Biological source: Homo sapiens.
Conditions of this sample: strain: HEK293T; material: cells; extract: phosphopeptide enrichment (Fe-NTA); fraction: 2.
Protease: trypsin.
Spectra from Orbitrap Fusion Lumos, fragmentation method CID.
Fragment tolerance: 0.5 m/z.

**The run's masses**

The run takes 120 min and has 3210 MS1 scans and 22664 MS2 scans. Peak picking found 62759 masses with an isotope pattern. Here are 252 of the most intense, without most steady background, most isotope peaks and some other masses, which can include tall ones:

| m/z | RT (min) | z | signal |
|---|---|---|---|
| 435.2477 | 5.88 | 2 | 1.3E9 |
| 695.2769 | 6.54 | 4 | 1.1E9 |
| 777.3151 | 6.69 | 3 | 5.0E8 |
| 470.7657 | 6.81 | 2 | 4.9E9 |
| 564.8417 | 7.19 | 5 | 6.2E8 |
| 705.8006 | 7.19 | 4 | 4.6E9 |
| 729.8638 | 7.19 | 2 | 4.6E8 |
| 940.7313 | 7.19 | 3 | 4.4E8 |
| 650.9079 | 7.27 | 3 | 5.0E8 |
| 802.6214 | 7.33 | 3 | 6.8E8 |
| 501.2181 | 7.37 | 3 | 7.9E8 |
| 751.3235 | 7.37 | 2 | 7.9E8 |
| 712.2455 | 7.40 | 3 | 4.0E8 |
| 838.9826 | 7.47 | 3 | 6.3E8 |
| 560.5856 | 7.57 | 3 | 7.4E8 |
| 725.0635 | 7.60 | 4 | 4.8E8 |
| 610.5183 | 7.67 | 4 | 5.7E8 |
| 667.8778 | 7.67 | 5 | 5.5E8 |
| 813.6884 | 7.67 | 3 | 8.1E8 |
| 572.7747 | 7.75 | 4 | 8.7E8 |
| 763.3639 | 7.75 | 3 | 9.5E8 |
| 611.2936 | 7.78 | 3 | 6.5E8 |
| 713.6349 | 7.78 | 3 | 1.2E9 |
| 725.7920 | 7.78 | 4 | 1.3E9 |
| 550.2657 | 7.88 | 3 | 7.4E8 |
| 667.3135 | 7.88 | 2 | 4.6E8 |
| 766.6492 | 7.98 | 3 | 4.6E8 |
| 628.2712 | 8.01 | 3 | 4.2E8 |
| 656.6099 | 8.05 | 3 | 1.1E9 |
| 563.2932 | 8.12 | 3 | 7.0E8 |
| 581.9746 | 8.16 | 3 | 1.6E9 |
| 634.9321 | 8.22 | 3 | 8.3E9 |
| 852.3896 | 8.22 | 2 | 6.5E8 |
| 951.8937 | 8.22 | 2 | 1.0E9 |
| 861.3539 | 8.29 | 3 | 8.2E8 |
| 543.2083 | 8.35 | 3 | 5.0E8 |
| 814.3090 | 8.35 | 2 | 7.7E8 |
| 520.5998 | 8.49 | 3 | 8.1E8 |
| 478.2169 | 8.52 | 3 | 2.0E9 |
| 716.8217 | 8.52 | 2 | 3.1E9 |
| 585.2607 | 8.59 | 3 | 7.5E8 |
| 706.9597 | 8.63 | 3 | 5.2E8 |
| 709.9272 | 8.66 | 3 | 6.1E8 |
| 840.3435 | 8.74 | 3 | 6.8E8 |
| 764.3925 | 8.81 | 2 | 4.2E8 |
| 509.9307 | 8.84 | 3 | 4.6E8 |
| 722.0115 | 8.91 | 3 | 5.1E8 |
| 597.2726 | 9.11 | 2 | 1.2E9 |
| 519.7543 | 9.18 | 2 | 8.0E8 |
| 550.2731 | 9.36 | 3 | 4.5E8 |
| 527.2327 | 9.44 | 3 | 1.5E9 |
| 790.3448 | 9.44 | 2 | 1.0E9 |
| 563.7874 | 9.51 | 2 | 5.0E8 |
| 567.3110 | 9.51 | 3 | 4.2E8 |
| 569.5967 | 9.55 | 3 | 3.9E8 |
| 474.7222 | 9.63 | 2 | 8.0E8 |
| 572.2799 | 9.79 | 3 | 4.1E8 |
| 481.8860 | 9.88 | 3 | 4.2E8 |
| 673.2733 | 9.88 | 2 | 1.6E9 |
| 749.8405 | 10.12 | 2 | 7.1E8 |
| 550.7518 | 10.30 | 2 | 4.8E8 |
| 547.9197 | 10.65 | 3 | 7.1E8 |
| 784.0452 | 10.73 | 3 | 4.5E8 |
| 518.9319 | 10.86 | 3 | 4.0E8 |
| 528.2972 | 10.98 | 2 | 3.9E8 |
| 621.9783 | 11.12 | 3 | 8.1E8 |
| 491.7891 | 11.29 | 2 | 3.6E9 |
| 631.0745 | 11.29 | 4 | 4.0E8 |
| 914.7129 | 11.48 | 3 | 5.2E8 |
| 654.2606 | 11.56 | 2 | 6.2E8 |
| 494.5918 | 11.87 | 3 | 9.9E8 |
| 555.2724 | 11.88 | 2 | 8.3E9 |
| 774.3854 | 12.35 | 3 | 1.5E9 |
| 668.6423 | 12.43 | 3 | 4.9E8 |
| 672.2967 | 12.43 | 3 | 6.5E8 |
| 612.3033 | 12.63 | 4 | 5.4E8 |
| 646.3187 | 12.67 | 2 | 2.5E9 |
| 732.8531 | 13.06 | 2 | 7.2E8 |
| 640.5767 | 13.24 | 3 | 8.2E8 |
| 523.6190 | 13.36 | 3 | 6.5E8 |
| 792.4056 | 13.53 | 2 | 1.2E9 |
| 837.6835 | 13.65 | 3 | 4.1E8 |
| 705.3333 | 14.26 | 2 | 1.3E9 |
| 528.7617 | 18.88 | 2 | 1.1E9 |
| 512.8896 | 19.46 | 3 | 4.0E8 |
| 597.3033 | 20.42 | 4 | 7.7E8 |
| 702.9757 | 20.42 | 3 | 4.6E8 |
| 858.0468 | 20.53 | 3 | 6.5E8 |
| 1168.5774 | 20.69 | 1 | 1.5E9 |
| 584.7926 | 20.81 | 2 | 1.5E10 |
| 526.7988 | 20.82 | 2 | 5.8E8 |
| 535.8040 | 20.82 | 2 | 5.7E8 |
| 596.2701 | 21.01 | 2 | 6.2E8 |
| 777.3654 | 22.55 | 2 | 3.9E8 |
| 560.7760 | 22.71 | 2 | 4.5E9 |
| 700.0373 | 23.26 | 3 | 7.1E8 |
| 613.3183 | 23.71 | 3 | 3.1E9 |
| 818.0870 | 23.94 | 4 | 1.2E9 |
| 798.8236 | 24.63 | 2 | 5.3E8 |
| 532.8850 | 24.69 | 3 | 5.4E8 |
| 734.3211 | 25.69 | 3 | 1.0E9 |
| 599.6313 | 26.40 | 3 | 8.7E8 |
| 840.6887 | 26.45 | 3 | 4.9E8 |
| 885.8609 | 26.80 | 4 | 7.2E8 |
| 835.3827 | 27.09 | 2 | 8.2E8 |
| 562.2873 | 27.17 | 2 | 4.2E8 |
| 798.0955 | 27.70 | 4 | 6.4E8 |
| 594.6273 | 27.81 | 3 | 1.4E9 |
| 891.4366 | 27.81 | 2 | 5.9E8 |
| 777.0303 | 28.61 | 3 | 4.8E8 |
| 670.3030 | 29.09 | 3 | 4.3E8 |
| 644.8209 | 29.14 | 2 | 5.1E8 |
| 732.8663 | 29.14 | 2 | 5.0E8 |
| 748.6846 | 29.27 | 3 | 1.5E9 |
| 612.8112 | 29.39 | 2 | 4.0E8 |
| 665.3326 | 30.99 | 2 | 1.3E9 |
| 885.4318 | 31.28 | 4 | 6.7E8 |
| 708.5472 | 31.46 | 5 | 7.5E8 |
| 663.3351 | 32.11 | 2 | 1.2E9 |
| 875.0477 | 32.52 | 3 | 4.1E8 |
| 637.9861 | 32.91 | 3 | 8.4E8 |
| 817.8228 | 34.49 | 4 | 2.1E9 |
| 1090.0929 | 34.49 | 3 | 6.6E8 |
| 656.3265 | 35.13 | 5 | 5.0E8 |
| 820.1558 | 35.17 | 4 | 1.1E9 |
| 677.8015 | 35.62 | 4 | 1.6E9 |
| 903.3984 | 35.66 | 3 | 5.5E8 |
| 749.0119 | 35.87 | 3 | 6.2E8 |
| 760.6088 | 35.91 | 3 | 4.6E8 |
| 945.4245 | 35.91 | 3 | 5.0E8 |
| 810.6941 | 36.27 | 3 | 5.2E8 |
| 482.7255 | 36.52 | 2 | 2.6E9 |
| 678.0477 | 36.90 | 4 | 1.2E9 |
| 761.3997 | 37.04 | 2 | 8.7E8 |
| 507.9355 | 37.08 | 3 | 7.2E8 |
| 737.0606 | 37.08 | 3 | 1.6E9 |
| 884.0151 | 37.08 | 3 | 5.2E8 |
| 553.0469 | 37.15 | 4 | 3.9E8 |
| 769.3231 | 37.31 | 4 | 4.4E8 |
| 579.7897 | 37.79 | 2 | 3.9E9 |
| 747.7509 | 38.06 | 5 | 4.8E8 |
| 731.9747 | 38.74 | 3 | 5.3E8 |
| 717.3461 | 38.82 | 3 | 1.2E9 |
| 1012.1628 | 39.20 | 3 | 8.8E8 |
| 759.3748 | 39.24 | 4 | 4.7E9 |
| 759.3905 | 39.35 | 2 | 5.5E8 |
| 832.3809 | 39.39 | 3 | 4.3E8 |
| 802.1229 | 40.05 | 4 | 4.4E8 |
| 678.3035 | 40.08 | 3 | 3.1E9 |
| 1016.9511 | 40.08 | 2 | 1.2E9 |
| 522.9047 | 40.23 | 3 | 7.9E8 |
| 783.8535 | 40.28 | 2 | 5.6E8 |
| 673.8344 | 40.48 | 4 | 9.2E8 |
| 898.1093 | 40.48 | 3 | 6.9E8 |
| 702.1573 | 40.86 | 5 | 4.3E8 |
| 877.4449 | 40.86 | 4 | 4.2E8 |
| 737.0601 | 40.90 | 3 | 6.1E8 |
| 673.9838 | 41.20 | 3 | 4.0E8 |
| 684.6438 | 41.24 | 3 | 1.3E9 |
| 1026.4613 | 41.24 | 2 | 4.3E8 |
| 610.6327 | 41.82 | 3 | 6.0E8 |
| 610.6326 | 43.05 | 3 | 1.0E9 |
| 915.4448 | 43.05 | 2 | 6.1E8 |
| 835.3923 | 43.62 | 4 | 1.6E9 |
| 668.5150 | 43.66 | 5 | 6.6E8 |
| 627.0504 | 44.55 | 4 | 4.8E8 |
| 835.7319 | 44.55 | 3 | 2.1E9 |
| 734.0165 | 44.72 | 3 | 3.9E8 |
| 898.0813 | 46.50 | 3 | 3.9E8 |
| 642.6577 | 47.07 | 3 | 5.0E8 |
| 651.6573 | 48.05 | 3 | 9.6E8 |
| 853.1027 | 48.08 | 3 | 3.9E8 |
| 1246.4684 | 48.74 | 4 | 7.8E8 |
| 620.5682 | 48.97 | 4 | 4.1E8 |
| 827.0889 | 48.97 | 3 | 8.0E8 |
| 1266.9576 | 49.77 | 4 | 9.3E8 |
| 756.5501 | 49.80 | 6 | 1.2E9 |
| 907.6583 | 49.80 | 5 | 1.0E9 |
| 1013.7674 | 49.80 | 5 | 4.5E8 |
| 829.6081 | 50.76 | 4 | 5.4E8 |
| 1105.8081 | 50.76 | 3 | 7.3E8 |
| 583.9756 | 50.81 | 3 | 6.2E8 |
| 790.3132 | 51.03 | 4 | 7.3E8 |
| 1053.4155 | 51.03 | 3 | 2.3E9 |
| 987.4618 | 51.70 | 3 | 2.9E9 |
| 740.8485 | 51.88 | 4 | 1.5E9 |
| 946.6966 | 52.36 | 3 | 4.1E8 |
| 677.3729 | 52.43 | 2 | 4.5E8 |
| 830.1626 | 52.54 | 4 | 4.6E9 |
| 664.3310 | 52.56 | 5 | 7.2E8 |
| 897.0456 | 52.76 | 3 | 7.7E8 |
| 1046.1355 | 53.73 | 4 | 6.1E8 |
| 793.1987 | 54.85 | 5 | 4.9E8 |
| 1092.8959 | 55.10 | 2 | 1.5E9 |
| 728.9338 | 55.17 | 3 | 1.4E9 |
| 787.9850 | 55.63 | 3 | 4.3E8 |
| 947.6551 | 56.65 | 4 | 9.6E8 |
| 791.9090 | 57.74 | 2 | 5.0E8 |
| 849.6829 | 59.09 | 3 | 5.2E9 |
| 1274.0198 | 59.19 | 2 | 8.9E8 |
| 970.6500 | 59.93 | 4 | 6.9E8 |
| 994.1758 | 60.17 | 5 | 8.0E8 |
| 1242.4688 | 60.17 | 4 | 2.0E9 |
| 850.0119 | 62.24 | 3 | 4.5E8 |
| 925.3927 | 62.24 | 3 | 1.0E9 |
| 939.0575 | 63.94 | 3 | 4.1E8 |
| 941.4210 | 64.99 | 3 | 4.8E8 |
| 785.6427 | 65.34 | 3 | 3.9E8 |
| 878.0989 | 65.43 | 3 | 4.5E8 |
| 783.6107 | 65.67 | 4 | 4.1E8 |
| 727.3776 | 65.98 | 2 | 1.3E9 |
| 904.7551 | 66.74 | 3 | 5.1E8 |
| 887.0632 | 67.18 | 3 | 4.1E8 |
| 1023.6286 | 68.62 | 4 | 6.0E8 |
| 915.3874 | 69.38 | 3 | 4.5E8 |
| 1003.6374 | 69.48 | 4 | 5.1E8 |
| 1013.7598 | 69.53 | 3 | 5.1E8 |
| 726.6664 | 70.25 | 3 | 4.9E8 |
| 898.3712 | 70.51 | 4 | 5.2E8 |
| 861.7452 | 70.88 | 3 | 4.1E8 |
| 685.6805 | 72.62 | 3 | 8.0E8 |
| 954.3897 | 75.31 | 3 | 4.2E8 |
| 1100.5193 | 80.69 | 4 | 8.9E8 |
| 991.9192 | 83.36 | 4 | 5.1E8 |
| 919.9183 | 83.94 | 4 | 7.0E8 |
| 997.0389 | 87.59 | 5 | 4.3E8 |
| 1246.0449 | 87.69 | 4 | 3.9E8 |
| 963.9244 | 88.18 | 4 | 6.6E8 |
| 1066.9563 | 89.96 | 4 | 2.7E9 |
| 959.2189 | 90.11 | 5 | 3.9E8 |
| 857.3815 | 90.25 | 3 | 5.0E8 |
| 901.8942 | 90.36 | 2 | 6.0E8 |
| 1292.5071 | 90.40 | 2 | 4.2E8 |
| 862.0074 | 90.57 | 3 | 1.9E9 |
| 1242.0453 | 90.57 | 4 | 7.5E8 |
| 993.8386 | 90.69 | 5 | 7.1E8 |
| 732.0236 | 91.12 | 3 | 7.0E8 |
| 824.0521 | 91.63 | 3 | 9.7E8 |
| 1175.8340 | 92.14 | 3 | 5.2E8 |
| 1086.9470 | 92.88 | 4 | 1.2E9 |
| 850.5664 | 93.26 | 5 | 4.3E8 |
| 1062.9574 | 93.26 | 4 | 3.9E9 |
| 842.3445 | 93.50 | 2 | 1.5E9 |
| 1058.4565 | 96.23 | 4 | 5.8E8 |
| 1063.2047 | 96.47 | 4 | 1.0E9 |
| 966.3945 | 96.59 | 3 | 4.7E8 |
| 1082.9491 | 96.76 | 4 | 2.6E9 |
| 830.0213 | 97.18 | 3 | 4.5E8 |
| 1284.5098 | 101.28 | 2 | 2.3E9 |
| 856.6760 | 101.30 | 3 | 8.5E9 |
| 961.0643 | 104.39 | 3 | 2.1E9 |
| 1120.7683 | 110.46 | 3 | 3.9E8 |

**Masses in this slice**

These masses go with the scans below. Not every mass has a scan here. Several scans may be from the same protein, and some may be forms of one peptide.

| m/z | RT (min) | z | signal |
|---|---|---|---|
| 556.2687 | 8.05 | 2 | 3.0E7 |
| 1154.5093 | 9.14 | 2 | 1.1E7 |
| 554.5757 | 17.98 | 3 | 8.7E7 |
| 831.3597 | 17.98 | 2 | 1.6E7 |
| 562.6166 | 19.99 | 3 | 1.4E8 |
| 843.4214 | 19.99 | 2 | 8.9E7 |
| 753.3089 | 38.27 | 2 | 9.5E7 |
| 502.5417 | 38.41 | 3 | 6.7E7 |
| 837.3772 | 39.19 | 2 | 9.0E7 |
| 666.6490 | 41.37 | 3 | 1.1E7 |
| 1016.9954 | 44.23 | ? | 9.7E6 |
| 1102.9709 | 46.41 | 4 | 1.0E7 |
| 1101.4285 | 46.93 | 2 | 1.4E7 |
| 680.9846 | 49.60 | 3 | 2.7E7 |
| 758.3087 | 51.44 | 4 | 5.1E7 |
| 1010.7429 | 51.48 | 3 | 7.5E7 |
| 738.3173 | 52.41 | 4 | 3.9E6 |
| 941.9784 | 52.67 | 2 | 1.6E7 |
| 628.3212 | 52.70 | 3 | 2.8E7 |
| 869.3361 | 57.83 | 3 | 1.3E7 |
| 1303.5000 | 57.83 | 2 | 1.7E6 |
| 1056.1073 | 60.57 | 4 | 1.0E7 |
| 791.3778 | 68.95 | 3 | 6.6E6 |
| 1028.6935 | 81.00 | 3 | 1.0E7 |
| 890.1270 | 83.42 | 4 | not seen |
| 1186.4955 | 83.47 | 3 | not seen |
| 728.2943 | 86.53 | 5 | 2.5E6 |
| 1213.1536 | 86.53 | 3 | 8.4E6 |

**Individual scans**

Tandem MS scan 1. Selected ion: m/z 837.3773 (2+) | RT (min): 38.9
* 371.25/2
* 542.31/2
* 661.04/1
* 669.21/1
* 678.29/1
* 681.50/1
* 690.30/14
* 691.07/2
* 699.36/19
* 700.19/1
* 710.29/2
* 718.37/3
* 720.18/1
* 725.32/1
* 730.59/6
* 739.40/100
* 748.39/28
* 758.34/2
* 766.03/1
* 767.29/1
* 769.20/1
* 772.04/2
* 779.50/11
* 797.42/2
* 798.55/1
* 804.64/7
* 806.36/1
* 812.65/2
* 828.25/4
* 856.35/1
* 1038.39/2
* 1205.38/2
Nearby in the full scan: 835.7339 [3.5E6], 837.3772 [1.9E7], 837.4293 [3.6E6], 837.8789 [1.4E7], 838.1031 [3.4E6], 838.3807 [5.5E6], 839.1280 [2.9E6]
Call: (tmt)-RRS(ph)FS(ph)IS(ph)PVR - 75%
Identified fragments: 542.31 is b2 | 758.34 is b4-H3PO4

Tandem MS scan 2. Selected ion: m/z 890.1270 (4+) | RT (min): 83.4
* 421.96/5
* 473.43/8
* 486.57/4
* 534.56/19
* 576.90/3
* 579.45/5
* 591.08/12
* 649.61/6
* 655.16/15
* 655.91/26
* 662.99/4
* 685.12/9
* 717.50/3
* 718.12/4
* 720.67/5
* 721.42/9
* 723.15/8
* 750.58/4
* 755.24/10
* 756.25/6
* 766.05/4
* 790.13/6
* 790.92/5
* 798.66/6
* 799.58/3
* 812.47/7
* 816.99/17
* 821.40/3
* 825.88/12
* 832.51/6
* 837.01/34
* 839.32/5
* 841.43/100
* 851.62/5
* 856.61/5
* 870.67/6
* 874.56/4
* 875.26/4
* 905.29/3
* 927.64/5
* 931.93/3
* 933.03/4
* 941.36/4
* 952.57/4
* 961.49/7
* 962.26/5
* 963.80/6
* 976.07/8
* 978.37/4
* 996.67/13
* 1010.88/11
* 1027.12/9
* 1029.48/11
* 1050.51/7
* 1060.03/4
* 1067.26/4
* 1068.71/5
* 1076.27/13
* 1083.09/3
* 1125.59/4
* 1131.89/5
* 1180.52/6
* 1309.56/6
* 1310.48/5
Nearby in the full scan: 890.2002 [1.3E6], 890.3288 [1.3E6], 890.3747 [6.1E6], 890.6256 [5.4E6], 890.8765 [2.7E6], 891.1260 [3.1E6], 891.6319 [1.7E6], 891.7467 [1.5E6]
Call: (tmt)-IHDLEDDLEMS(ph)SDAS(ph)DAS(ph)GEEGGRVPK(tmt) - 80%; else (tmt)-IHDLEDDLEMSS(ph)DAS(ph)DAS(ph)GEEGGRVPK(tmt) - 15%
Identified fragments (first sequence): 473.43 is y2 | 839.32 is y13^2 | 976.07 is y16^2 | 952.57 is b6 | 534.56 is b7^2 | 591.08 is b8^2 | 655.16 is b9^2 | 905.29 is b13^2 | 825.88 is y14-H3PO4^2 | 1010.88 is y17-H3PO4^2 | 1076.27 is y18-H3PO4^2 | 755.24 is b11-H3PO4^2 | 856.61 is b13-H3PO4^2 | 1068.71 is b17-H3PO4^2 | 837.01 is y21-H3PO4^3 or b5

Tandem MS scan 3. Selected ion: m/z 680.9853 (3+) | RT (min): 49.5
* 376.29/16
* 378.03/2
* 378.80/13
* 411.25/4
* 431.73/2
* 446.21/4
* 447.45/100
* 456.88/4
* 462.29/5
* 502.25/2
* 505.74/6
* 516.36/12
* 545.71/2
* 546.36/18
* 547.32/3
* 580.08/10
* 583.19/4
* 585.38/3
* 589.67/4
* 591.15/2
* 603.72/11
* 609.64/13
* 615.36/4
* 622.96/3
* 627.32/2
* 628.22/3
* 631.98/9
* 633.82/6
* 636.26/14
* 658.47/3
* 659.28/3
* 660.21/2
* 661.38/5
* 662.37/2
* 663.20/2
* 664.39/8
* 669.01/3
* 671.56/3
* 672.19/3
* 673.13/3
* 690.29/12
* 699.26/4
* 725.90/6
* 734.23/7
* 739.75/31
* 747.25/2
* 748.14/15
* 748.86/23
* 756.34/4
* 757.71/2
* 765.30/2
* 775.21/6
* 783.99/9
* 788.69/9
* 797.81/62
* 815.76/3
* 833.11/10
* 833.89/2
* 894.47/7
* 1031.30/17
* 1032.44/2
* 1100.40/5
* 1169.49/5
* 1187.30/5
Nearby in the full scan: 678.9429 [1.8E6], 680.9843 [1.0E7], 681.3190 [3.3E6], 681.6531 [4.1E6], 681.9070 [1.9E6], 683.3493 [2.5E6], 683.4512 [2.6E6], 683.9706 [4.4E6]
Call: (tmt)-T(ph)PTSS(ph)PASS(ph)PLVAK(tmt) - 60%; else (tmt)-T(ph)PTS(ph)SPASS(ph)PLVAK(tmt) - 10%; else (tmt)-T(ph)PT(ph)SSPASS(ph)PLVAK(tmt) - 10%
Identified fragments (first sequence): 376.29 is y1 | 447.45 is y2 | 546.36 is y3 | 378.80 is y5^2 | 505.74 is y7^2 | 411.25 is b1 | 1031.30 is b7 | 516.36 is b7^2 | 748.14 is b11^2 | 797.81 is b12^2 | 833.11 is b13^2 | 456.88 is y7-H3PO4^2 | 765.30 is b5-H3PO4 | 1100.40 is b8-H2O | 699.26 is b11-H3PO4^2 | 788.69 is b12-H2O^2 | 547.32 is y3 isotope | 1032.44 is b7 isotope

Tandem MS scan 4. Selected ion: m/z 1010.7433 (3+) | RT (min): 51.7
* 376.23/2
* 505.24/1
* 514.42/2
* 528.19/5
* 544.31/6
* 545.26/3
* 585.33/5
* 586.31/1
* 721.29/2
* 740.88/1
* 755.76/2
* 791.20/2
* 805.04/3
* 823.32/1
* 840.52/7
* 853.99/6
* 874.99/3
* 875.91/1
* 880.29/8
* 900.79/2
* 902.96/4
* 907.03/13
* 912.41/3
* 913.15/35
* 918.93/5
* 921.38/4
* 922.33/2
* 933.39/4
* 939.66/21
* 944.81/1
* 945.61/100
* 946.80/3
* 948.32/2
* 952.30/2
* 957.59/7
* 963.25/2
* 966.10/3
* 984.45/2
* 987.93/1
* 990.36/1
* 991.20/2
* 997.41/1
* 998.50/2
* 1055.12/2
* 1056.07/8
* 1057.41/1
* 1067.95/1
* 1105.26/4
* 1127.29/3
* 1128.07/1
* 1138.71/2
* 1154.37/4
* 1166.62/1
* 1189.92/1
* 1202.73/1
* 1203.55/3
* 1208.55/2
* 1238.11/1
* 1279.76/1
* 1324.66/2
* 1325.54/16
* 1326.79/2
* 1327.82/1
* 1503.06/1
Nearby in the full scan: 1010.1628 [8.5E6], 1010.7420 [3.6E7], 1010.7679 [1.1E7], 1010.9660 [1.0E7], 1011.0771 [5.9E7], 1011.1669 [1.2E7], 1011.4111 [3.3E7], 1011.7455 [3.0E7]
Call: (tmt)-SAAS(ph)PVVSSMPERASES(ph)S(ph)S(ph)EEK(tmt) - 35%; else (tmt)-SAAS(ph)PVVSSMPERAS(ph)ES(ph)S(ph)SEEK(tmt) - 25%; else (tmt)-SAAS(ph)PVVSSMPERAS(ph)ESS(ph)S(ph)EEK(tmt) - 15%; else (tmt)-SAAS(ph)PVVSSMPERAS(ph)ES(ph)SS(ph)EEK(tmt) - 10%
Identified fragments (first sequence): 902.96 is y12^2 | 921.38 is b7 | 805.04 is b13^2 | 840.52 is b14^2 | 853.99 is y12-H3PO4^2 | 528.19 is b4-H3PO4 | 1208.55 is b10-H2O | 874.99 is b15-H2O^2 | 939.66 is b16-H2O^2 | 922.33 is b7 isotope

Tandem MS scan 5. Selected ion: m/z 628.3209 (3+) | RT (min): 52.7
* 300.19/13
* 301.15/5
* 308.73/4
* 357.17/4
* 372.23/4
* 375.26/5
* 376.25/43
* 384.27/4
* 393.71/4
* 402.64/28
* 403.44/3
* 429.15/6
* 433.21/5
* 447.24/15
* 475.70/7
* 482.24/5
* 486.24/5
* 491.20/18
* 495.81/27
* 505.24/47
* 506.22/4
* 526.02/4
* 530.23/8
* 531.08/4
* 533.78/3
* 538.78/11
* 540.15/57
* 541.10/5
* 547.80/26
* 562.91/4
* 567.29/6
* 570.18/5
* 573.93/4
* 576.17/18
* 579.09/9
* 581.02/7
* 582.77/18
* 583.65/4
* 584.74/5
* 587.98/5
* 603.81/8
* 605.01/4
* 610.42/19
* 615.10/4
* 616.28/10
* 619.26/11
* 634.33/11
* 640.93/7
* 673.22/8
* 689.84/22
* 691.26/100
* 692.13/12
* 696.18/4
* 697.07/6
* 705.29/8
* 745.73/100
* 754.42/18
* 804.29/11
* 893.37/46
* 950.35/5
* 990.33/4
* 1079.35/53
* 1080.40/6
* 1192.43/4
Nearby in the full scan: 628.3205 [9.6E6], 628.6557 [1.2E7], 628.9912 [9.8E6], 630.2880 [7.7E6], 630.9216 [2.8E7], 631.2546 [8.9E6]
Call: (tmt)-AAGTS(ph)PVGEIGEEK(tmt) - 90%; else (tmt)-AAGT(ph)SPVGEIGEEK(tmt) - 5%
Identified fragments (first sequence): 376.25 is y1 | 505.24 is y2 | 634.33 is y3 | 691.26 is y4 | 804.29 is y5 | 402.64 is y5^2 | 495.81 is y7^2 | 372.23 is b2 | 429.15 is b3 | 530.23 is b4 | 893.37 is b7 | 447.24 is b7^2 | 950.35 is b8 | 475.70 is b8^2 | 1079.35 is b9 | 540.15 is b9^2 | 1192.43 is b10 | 689.84 is b12^2 | 754.42 is b13^2 | 673.22 is y4-H2O | 300.19 is b5-H3PO4^2 | 491.20 is b9-H3PO4^2 | 547.80 is b10-H3PO4^2 | 576.17 is b11-H3PO4^2 | 640.93 is b12-H3PO4^2 | 705.29 is b13-H3PO4^2 | 745.73 is b13-H2O^2 | 616.28 is y3-H2O or b11-H2O^2 | 506.22 is y2 isotope | 692.13 is y4 isotope | 1080.40 is b9 isotope

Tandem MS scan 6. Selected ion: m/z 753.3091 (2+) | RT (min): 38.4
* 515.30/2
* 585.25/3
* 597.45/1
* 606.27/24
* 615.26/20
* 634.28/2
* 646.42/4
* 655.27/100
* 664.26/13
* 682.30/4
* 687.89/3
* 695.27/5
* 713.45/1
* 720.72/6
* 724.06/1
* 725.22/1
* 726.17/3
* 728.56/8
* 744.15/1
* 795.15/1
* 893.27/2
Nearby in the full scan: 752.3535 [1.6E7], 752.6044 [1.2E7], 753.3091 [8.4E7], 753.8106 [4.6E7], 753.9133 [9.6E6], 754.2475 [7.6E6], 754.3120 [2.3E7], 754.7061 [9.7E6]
Call: (tmt)-S(ph)FS(ph)IS(ph)PSRR - 65%; else (tmt)-S(ph)FSIS(ph)PS(ph)RR - 10%
Identified fragments (first sequence): 515.30 is y4 | 682.30 is y5 | 664.26 is y5-H2O | 726.17 is b4-H3PO4 | 893.27 is b5-H3PO4

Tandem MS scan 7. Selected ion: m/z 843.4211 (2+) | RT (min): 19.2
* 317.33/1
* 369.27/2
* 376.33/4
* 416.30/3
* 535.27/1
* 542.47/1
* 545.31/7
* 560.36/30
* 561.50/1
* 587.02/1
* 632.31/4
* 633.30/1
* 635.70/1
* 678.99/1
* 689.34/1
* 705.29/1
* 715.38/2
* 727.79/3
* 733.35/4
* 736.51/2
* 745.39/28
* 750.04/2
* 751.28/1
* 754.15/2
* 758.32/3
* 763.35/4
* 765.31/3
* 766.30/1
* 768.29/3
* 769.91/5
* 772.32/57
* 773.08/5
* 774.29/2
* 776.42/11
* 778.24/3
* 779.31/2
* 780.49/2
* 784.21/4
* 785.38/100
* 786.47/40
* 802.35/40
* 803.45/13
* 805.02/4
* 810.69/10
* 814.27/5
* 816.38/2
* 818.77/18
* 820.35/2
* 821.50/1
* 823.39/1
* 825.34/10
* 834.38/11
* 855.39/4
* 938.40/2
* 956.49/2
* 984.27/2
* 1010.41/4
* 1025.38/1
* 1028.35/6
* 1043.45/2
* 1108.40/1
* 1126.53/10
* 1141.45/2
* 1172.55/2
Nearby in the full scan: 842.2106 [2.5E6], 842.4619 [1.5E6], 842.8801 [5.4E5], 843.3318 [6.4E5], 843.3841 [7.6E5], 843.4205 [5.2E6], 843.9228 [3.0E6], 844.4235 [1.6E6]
Call: (tmt)-SVESTS(ph)PEPSK(tmt) - 99%
Identified fragments: 376.33 is y1 | 560.36 is y3 | 786.47 is y5 | 1141.45 is y8 | 416.30 is b2 | 545.31 is b3 | 632.31 is b4 | 733.35 is b5 | 1126.53 is b8 | 855.39 is y6-H3PO4 | 956.49 is y7-H3PO4 | 1172.55 is y9-H3PO4 | 715.38 is b5-H2O | 802.35 is b6-H3PO4 | 834.38 is precursor-H2O^2 | 561.50 is y3 isotope | 633.30 is b4 isotope | 803.45 is b6-H3PO4 isotope

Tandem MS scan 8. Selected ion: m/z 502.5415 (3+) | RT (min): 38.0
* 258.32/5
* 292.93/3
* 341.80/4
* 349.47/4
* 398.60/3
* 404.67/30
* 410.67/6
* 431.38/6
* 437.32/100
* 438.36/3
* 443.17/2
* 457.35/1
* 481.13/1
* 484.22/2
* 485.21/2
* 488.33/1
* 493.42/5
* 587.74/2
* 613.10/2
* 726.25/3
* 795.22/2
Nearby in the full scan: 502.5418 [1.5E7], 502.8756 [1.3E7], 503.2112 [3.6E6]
Call: (tmt)-S(ph)FS(ph)IS(ph)PSRR - 65%
Identified fragments: 258.32 is y4^2 | 341.80 is y5^2 | 292.93 is y5-H3PO4^2 | 349.47 is y6-H3PO4^2 | 726.25 is b4-H3PO4

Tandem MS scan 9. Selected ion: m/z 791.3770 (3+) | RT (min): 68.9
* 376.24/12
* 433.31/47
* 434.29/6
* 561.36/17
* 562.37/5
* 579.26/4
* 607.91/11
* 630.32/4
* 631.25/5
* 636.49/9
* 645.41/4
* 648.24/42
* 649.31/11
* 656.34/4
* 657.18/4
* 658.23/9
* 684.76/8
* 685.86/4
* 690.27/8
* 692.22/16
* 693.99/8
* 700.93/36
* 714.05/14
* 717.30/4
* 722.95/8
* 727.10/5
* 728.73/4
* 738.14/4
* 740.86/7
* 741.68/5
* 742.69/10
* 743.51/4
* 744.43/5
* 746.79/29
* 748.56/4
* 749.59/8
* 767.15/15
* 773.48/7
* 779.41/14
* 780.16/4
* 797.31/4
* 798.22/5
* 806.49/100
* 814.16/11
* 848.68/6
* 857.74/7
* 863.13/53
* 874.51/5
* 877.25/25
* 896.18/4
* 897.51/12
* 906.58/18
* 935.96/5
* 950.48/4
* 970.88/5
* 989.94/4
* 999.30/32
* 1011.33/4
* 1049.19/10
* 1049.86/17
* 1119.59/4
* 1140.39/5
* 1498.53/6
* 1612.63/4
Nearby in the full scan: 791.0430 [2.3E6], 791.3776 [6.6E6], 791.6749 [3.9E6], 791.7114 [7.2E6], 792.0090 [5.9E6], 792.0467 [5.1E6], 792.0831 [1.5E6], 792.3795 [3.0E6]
Call: (tmt)-AEDIS(ph)ADEDDQILSQGK(tmt) - 99%
Identified fragments: 376.24 is y1 | 433.31 is y2 | 561.36 is y3 | 648.24 is y4 | 874.51 is y6 | 658.23 is b4 | 1011.33 is b7 | 1140.39 is b8 | 1498.53 is b11 | 806.49 is b12^2 | 863.13 is b13^2 | 906.58 is b14^2 | 999.30 is b16^2 | 631.25 is y4-NH3 | 744.43 is y5-NH3 | 607.91 is y9-H2O^2 | 579.26 is b9-H3PO4^2 | 700.93 is b11-H3PO4^2 | 740.86 is b11-H2O^2 | 814.16 is b13-H3PO4^2 | 897.51 is b14-H2O^2 | 989.94 is b16-H2O^2 | 434.29 is y2 isotope | 562.37 is y3 isotope | 649.31 is y4 isotope

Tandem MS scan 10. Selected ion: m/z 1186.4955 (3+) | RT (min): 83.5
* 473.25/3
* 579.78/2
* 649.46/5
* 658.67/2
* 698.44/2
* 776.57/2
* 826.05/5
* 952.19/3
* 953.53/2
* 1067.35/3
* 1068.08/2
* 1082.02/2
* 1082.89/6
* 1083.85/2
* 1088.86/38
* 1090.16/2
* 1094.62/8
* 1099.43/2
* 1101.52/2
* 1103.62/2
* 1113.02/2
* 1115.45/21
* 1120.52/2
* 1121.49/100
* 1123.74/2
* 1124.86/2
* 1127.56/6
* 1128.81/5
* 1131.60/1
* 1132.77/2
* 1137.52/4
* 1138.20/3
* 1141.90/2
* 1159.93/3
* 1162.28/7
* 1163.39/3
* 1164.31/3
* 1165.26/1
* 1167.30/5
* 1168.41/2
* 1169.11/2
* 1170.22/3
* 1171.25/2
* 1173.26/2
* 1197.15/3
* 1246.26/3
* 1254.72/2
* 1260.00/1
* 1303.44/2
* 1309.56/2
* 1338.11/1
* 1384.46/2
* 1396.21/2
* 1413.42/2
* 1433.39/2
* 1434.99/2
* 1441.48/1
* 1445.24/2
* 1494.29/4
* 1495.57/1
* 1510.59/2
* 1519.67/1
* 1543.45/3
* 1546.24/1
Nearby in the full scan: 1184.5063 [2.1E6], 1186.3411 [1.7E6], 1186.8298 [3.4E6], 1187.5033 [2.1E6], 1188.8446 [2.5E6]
Call: (tmt)-IHDLEDDLEMS(ph)SDAS(ph)DAS(ph)GEEGGRVPK(tmt) - 35%; else (tmt)-IHDLEDDLEMSS(ph)DAS(ph)DAS(ph)GEEGGRVPK(tmt) - 35%; else (tmt)-IHDLEDDLEMS(ph)S(ph)DASDAS(ph)GEEGGRVPK(tmt) - 15%
Identified fragments (first sequence): 473.25 is y2 | 1510.59 is y12 | 1124.86 is y18^2 | 952.19 is b6 | 1067.35 is b7 | 953.53 is y7-H2O | 649.46 is y11-H3PO4^2 | 826.05 is y14-H3PO4^2 | 1115.45 is y18-H2O^2 | 1197.15 is y20-H3PO4^2 | 1254.72 is y21-H3PO4^2 | 1494.29 is b25-H3PO4^2

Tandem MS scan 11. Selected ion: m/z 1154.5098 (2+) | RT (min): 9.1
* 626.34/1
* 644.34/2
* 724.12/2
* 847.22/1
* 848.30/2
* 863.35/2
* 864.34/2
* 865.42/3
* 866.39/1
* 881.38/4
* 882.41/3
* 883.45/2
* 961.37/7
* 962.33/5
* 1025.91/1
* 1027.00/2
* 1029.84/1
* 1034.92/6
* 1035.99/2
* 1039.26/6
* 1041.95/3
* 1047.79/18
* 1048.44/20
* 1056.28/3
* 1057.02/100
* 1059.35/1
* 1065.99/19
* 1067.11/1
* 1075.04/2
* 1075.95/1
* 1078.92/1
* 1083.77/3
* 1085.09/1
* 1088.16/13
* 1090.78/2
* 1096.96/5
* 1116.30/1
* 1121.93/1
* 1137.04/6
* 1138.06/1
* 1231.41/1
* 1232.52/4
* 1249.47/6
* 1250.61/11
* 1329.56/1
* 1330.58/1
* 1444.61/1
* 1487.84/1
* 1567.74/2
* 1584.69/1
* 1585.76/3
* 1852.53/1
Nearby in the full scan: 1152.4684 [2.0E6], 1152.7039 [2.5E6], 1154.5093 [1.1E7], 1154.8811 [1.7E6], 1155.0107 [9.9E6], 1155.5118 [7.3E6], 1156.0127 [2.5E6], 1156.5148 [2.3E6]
Call: (tmt)-GNS(ph)RPGT(ph)PSAEGGSTSSTLR - 70%; else (tmt)-GNS(ph)RPGTPS(ph)AEGGSTSSTLR - 5%
Identified fragments (first sequence): 865.42 is y9 | 1249.47 is y13 | 1048.44 is y11-NH3 | 1232.52 is y13-NH3 | 626.34 is b4-H3PO4 | 961.37 is b7-H3PO4 | 866.39 is y9 isotope | 962.33 is b7-H3PO4 isotope

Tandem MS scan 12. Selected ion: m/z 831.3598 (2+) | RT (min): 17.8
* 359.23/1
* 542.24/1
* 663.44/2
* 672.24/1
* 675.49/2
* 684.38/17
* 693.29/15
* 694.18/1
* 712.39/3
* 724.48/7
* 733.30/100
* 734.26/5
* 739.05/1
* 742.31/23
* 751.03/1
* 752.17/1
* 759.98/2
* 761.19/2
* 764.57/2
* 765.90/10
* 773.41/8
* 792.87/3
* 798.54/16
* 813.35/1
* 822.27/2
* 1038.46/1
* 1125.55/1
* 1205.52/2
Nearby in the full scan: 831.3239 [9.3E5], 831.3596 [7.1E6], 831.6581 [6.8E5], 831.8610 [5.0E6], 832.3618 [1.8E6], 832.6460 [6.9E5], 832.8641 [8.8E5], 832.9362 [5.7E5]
Call: (tmt)-RRS(ph)FS(ph)IS(ph)PSR - 60%; else (tmt)-RRS(ph)FSIS(ph)PS(ph)R - 5%
Identified fragments (first sequence): 359.23 is y3 | 1038.46 is b6-H3PO4 | 1205.52 is b7-H3PO4

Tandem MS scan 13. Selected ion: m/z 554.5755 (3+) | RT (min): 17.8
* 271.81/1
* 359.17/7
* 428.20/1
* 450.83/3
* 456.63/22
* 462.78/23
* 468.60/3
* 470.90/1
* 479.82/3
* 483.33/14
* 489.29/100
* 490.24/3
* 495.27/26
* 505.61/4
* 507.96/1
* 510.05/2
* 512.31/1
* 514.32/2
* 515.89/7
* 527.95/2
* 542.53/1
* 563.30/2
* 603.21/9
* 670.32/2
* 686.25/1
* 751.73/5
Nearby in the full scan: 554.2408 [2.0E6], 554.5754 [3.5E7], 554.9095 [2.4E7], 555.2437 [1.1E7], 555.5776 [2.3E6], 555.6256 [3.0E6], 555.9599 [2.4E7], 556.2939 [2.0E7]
Call: (tmt)-RRS(ph)FS(ph)IS(ph)PSR - 65%
Identified fragments: 359.17 is y3 | 603.21 is b7-H3PO4^2

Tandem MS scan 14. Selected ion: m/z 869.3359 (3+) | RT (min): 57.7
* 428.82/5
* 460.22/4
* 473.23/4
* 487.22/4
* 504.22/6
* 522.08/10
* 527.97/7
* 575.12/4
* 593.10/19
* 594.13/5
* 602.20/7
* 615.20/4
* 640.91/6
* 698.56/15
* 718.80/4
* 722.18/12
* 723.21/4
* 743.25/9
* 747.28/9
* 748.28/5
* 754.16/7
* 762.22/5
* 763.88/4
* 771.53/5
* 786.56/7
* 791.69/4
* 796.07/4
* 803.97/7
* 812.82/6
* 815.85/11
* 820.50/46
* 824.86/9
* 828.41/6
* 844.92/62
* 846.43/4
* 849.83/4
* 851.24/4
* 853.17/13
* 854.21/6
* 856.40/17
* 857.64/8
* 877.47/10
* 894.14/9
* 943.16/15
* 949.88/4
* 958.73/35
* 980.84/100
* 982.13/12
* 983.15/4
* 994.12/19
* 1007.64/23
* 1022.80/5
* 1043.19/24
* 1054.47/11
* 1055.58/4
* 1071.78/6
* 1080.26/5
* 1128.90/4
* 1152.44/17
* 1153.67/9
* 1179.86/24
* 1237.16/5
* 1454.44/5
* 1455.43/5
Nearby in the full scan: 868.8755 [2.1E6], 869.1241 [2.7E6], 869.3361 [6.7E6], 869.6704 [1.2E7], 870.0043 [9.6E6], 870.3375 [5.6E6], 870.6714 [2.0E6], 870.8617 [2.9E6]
Call: (tmt)-AGEQQLS(ph)EPEDMEMEAGDTDD - 90%
Identified fragments: 522.08 is y5 | 593.10 is y6 | 722.18 is y7 | 853.17 is y8 | 982.13 is y9 | 1454.44 is y13 | 487.22 is b3 | 615.20 is b4 | 743.25 is b5 | 856.40 is b6 | 1152.44 is b8 | 747.28 is b11^2 | 812.82 is b12^2 | 877.47 is b13^2 | 943.16 is b14^2 | 1007.64 is b15^2 | 1043.19 is b16^2 | 1128.90 is b18^2 | 1179.86 is b19^2 | 575.12 is y6-H2O | 1054.47 is b8-H3PO4 | 640.91 is b10-H3PO4^2 | 698.56 is b11-H3PO4^2 | 763.88 is b12-H3PO4^2 | 894.14 is b14-H3PO4^2 | 958.73 is b15-H3PO4^2 | 994.12 is b16-H3PO4^2 | 594.13 is y6 isotope | 723.21 is y7 isotope | 854.21 is y8 isotope | 983.15 is y9 isotope | 1055.58 is b8-H3PO4 isotope | 1455.43 is y13 isotope

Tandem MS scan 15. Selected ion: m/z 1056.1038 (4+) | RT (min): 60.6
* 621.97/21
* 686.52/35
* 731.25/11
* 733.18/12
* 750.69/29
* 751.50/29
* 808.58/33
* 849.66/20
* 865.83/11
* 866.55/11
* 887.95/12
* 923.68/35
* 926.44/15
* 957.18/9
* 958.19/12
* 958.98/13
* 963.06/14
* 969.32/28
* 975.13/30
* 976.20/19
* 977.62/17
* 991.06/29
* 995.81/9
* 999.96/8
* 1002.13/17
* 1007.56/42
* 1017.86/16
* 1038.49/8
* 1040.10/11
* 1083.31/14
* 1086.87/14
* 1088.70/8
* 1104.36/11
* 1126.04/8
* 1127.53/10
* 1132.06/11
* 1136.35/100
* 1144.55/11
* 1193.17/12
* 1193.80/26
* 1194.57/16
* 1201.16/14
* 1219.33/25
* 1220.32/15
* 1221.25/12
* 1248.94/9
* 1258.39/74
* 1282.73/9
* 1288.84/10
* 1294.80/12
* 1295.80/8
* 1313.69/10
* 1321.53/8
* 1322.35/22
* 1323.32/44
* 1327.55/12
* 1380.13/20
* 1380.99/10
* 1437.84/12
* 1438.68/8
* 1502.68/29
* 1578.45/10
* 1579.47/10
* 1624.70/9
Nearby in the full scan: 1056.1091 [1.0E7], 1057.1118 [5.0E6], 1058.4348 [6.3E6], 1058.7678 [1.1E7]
Call: no reliable match

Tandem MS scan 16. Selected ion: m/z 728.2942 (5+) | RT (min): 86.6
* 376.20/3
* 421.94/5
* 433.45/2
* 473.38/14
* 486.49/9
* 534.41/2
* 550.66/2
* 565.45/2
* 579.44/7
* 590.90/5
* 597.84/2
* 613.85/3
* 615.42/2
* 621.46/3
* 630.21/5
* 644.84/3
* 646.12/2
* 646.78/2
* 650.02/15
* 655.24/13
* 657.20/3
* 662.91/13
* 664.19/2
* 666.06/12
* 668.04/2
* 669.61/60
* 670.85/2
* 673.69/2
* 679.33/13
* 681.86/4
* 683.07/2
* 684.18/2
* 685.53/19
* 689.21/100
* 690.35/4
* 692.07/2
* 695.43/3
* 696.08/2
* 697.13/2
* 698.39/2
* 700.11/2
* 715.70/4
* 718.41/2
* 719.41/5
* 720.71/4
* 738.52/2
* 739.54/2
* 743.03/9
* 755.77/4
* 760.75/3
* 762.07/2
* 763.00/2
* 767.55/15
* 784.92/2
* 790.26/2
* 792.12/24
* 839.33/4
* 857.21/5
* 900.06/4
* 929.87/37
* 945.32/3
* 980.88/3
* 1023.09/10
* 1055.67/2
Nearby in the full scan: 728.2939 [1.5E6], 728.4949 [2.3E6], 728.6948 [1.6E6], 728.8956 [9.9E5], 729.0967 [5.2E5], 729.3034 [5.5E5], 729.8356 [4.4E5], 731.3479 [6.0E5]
Call: (tmt)-IHDLEDDLEMS(ph)S(ph)DAS(ph)DAS(ph)GEEGGRVPK(tmt) - 90%
Identified fragments: 376.20 is y1 | 473.38 is y2 | 486.49 is y7^2 | 662.91 is y10^2 | 655.24 is b9^2 | 945.32 is b13^2 | 980.88 is b14^2 | 767.55 is y5-H2O | 613.85 is y10-H3PO4^2 | 1023.09 is b24^3 or b25-H3PO4^3

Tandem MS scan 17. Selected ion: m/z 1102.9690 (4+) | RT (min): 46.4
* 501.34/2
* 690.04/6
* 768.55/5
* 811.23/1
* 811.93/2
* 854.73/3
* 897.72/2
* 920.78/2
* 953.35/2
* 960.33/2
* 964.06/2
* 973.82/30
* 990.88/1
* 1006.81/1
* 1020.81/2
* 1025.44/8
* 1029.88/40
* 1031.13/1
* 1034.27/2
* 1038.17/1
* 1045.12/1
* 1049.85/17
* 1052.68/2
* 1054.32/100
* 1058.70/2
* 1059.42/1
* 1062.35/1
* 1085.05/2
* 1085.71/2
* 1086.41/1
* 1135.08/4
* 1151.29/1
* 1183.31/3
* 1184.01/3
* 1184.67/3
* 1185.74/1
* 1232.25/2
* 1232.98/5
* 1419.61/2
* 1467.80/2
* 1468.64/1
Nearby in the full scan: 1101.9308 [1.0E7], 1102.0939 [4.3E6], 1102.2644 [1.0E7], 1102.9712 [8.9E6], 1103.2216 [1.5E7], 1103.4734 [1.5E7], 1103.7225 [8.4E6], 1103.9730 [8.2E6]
Call: (tmt)-GVDEQSDS(ph)S(ph)EES(ph)EEEK(tmt)PPEEDK(tmt)EEEEEK(tmt) - 50%; else (tmt)-GVDEQS(ph)DS(ph)S(ph)EESEEEK(tmt)PPEEDK(tmt)EEEEEK(tmt) - 10%; else (tmt)-GVDEQS(ph)DS(ph)SEES(ph)EEEK(tmt)PPEEDK(tmt)EEEEEK(tmt) - 10%; else (tmt)-GVDEQS(ph)DSS(ph)EES(ph)EEEK(tmt)PPEEDK(tmt)EEEEEK(tmt) - 10%
Identified fragments (first sequence): 690.04 is y7^2 | 973.82 is y12^2 | 854.73 is y15^3 | 897.72 is y16^3 | 1054.32 is b15^2 | 920.78 is y17-H3PO4^3 | 1232.25 is b17-H3PO4^2

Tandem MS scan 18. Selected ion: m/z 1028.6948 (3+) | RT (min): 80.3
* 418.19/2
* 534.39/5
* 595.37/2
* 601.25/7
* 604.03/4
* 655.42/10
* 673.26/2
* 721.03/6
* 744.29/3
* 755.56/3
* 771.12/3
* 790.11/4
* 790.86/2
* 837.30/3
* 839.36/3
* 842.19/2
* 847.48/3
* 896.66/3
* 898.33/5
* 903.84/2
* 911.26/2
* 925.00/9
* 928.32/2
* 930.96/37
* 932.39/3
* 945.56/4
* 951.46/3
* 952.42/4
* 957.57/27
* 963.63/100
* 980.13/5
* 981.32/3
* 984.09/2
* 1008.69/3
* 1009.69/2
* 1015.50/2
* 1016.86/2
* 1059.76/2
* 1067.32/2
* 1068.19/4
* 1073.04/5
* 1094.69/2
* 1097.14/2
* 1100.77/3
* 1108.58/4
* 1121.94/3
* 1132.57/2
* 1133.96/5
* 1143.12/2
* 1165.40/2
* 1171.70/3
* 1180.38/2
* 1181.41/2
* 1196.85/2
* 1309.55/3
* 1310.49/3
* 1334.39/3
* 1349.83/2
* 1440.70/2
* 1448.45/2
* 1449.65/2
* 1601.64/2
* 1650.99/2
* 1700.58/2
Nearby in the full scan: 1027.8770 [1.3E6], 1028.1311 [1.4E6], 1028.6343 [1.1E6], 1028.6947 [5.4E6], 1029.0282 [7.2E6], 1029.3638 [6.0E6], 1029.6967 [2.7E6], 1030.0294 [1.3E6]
Call: (tmt)-IHDLEDDLEMS(ph)S(ph)DAS(ph)DAS(ph)GEEGGR - 95%
Identified fragments: 418.19 is y4 | 604.03 is y6 | 771.12 is y7 | 842.19 is y8 | 957.57 is y9 | 1310.49 is y12 | 595.37 is b3 | 837.30 is b5 | 952.42 is b6 | 534.39 is b7^2 | 1309.55 is b9 | 655.42 is b9^2 | 1440.70 is b10 | 721.03 is b10^2 | 945.56 is b13^2 | 1121.94 is b16^2 | 673.26 is y7-H3PO4 | 744.29 is y8-H3PO4 | 903.84 is y16-H3PO4^2 | 755.56 is b11-H3PO4^2 | 896.66 is b13-H3PO4^2 | 1015.50 is b15-H3PO4^2 | 1073.04 is b16-H3PO4^2 | 1108.58 is b17-H3PO4^2

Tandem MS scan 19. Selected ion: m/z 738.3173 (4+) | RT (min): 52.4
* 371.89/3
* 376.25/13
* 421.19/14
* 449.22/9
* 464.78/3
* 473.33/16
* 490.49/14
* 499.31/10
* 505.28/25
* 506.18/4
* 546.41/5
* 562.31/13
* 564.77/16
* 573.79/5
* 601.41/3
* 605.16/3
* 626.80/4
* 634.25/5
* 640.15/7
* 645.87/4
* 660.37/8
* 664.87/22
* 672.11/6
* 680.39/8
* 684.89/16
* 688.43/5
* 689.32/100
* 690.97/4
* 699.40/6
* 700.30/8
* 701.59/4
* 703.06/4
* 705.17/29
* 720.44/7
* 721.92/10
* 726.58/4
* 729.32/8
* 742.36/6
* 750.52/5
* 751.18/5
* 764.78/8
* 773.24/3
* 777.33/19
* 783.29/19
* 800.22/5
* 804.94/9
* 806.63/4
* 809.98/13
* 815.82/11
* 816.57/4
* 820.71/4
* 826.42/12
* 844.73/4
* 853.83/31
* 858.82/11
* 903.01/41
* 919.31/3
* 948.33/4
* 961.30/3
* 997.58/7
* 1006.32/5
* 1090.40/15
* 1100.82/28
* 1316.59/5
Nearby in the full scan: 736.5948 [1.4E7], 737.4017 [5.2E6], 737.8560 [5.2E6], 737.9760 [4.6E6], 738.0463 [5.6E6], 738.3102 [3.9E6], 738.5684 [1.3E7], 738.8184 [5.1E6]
Call: (tmt)-SAASPVVSSMPERAS(ph)ESS(ph)S(ph)EEK(tmt) - 20%; else (tmt)-SAASPVVSSMPERAS(ph)ES(ph)SS(ph)EEK(tmt) - 20%; else (tmt)-SAASPVVSSMPERASES(ph)S(ph)S(ph)EEK(tmt) - 15%; else (tmt)-SAASPVVSSMPERAS(ph)ES(ph)S(ph)SEEK(tmt) - 15%
Identified fragments (first sequence): 376.25 is y1 | 505.28 is y2 | 634.25 is y3 | 903.01 is y12^2 | 546.41 is b4 | 742.36 is b6 | 783.29 is y4-H2O | 919.31 is y13-H3PO4^2 | 1006.32 is y15-H3PO4^2 | 997.58 is b9-H2O | 853.83 is y12-H3PO4^2 or y11^2 | 506.18 is y2 isotope

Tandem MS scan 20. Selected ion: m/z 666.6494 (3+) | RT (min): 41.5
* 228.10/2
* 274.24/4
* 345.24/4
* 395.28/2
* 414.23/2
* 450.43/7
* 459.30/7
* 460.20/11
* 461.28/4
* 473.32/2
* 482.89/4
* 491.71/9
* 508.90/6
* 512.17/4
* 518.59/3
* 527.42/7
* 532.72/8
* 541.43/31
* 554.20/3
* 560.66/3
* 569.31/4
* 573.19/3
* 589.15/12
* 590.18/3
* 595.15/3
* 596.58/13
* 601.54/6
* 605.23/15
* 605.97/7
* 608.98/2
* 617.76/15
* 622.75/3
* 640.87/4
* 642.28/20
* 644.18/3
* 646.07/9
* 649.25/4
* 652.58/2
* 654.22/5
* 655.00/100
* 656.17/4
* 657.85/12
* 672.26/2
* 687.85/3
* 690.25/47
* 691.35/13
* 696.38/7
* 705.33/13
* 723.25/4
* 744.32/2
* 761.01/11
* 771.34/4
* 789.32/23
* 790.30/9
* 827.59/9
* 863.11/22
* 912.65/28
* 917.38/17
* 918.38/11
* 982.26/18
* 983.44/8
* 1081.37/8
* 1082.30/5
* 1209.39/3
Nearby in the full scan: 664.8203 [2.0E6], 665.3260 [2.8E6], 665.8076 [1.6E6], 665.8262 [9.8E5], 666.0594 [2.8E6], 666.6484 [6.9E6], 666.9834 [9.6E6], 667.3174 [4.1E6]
Call: (tmt)-TT(ph)PNSGDVQVTEDAVR - 65%; else (tmt)-T(ph)TPNSGDVQVTEDAVR - 25%; else (tmt)-TTPNS(ph)GDVQVTEDAVR - 5%
Identified fragments (first sequence): 274.24 is y2 | 345.24 is y3 | 460.20 is y4 | 589.15 is y5 | 690.25 is y6 | 789.32 is y7 | 395.28 is y7^2 | 917.38 is y8 | 459.30 is y8^2 | 508.90 is y9^2 | 512.17 is b2 | 723.25 is b4 | 982.26 is b7 | 1081.37 is b8 | 541.43 is b8^2 | 1209.39 is b9 | 605.23 is b9^2 | 655.00 is b10^2 | 827.59 is b13^2 | 912.65 is b15^2 | 672.26 is y6-H2O | 771.34 is y7-H2O | 414.23 is b2-H3PO4 | 605.97 is b10-H3PO4^2 | 696.38 is b11-H2O^2 | 761.01 is b12-H2O^2 | 705.33 is b11^2 or b4-H2O | 863.11 is b14^2 or b15-H3PO4^2 | 461.28 is y4 isotope | 590.18 is y5 isotope | 691.35 is y6 isotope | 790.30 is y7 isotope | 918.38 is y8 isotope | 1082.30 is b8 isotope

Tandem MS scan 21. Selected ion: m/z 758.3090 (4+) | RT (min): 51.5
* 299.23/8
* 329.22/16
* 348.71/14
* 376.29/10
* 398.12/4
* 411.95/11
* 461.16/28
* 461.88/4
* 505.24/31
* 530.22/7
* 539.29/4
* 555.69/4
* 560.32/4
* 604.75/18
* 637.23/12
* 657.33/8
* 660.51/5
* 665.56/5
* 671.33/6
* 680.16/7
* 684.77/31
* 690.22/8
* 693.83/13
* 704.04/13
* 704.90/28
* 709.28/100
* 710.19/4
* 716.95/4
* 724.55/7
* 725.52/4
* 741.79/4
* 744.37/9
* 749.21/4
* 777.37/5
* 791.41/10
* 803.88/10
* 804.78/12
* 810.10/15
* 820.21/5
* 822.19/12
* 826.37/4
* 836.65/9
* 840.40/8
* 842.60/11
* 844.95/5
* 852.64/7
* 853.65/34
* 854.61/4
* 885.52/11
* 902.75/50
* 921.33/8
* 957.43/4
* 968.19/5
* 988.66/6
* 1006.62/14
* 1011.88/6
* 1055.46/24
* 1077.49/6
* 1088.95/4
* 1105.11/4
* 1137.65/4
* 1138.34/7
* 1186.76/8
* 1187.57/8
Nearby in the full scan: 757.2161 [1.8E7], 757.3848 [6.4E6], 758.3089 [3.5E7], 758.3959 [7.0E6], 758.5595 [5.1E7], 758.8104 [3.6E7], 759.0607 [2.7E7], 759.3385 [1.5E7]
Call: (tmt)-SAAS(ph)PVVSSMPERASES(ph)S(ph)S(ph)EEK(tmt) - 10%; else (tmt)-SAAS(ph)PVVSSMPERAS(ph)ES(ph)SS(ph)EEK(tmt) - 10%; else (tmt)-SAAS(ph)PVVSSMPERAS(ph)ESS(ph)S(ph)EEK(tmt) - 10%; else (tmt)-SAAS(ph)PVVSSMPERAS(ph)ES(ph)S(ph)SEEK(tmt) - 10%
Identified fragments (first sequence): 376.29 is y1 | 505.24 is y2 | 902.75 is y12^2 | 1011.88 is y14^2 | 1055.46 is y15^2 | 704.04 is y15^3 | 1105.11 is y16^2 | 822.19 is b6 | 921.33 is b7 | 461.16 is b7^2 | 804.78 is b13^2 | 840.40 is b14^2 | 1006.62 is y15-H3PO4^2 | 1077.49 is b9-H2O | 791.41 is b14-H3PO4^2

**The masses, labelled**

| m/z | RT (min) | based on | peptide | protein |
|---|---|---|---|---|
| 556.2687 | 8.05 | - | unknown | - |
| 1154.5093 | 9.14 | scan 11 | (tmt)-GNS(ph)RPGT(ph)PSAEGGSTSSTLR (uncertain) | GTF2F1, if the peptide is right |
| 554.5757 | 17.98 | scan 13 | (tmt)-RRS(ph)FS(ph)IS(ph)PSR (uncertain) | SON, if the peptide is right |
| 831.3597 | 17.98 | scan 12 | (tmt)-RRS(ph)FS(ph)IS(ph)PSR (uncertain) | SON, if the peptide is right |
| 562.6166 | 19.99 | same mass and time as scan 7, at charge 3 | (tmt)-SVESTS(ph)PEPSK(tmt) | SON |
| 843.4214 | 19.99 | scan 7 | (tmt)-SVESTS(ph)PEPSK(tmt) | SON |
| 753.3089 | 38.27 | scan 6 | (tmt)-S(ph)FS(ph)IS(ph)PSRR (uncertain) | SON, if the peptide is right |
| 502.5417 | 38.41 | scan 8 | (tmt)-S(ph)FS(ph)IS(ph)PSRR (uncertain) | SON, if the peptide is right |
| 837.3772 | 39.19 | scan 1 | (tmt)-RRS(ph)FS(ph)IS(ph)PVR (uncertain) | SON, if the peptide is right |
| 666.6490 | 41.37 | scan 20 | (tmt)-TT(ph)PNSGDVQVTEDAVR (site uncertain) | GTF2F1 |
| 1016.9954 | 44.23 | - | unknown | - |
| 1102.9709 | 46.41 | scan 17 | (tmt)-GVDEQSDS(ph)S(ph)EES(ph)EEEK(tmt)PPEEDK(tmt)EEEEEK(tmt) (site uncertain) | GTF2F1 |
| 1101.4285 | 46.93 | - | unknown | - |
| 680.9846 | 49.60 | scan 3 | (tmt)-T(ph)PTSS(ph)PASS(ph)PLVAK(tmt) (site uncertain) | RRP1B |
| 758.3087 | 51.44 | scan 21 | (tmt)-SAAS(ph)PVVSSMPERASES(ph)S(ph)S(ph)EEK(tmt) (only a guess) | SON, if the peptide is right |
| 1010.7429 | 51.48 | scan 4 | (tmt)-SAAS(ph)PVVSSMPERASES(ph)S(ph)S(ph)EEK(tmt) (site uncertain) | SON |
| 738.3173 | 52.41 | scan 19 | (tmt)-SAASPVVSSMPERAS(ph)ESS(ph)S(ph)EEK(tmt) (only a guess) | SON, if the peptide is right |
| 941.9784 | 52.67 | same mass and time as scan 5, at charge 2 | (tmt)-AAGTS(ph)PVGEIGEEK(tmt) (site uncertain) | SON |
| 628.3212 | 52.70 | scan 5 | (tmt)-AAGTS(ph)PVGEIGEEK(tmt) (site uncertain) | SON |
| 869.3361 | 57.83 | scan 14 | (tmt)-AGEQQLS(ph)EPEDMEMEAGDTDD | USP7 |
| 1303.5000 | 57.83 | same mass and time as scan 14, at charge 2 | (tmt)-AGEQQLS(ph)EPEDMEMEAGDTDD | USP7 |
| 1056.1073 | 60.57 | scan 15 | unknown | - |
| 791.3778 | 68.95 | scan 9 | (tmt)-AEDIS(ph)ADEDDQILSQGK(tmt) | RRP1B |
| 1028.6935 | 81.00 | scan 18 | (tmt)-IHDLEDDLEMS(ph)S(ph)DAS(ph)DAS(ph)GEEGGR | GTF2F1 |
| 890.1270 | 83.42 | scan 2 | (tmt)-IHDLEDDLEMS(ph)SDAS(ph)DAS(ph)GEEGGRVPK(tmt) (site uncertain) | GTF2F1 |
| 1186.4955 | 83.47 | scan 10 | (tmt)-IHDLEDDLEMS(ph)SDAS(ph)DAS(ph)GEEGGRVPK(tmt) (site uncertain) | GTF2F1 |
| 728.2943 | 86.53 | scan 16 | (tmt)-IHDLEDDLEMS(ph)S(ph)DAS(ph)DAS(ph)GEEGGRVPK(tmt) | GTF2F1 |
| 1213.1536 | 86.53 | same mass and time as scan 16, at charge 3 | (tmt)-IHDLEDDLEMS(ph)S(ph)DAS(ph)DAS(ph)GEEGGRVPK(tmt) | GTF2F1 |

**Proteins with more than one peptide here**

- Scans 2, 10, 16, 17, 18 and 20: 4 peptides of General transcription factor IIF subunit 1 (GTF2F1, P35269). These scans cover residues 207-233, 300-327 and 445-460 of its 517 residues. Scan 11 may belong here too.
- Scans 3 and 9: 2 peptides of Ribosomal RNA processing protein 1 homolog B (RRP1B, Q14684). These scans cover residues 346-362 and 728-741 of its 758 residues.
- Scans 4, 5 and 7: 3 peptides of Protein SON (SON, P18583). These scans cover residues 278-288, 1552-1565 and 1766-1787 of its 2426 residues. Scans 1, 6, 8, 12, 13, 19 and 21 may belong here too.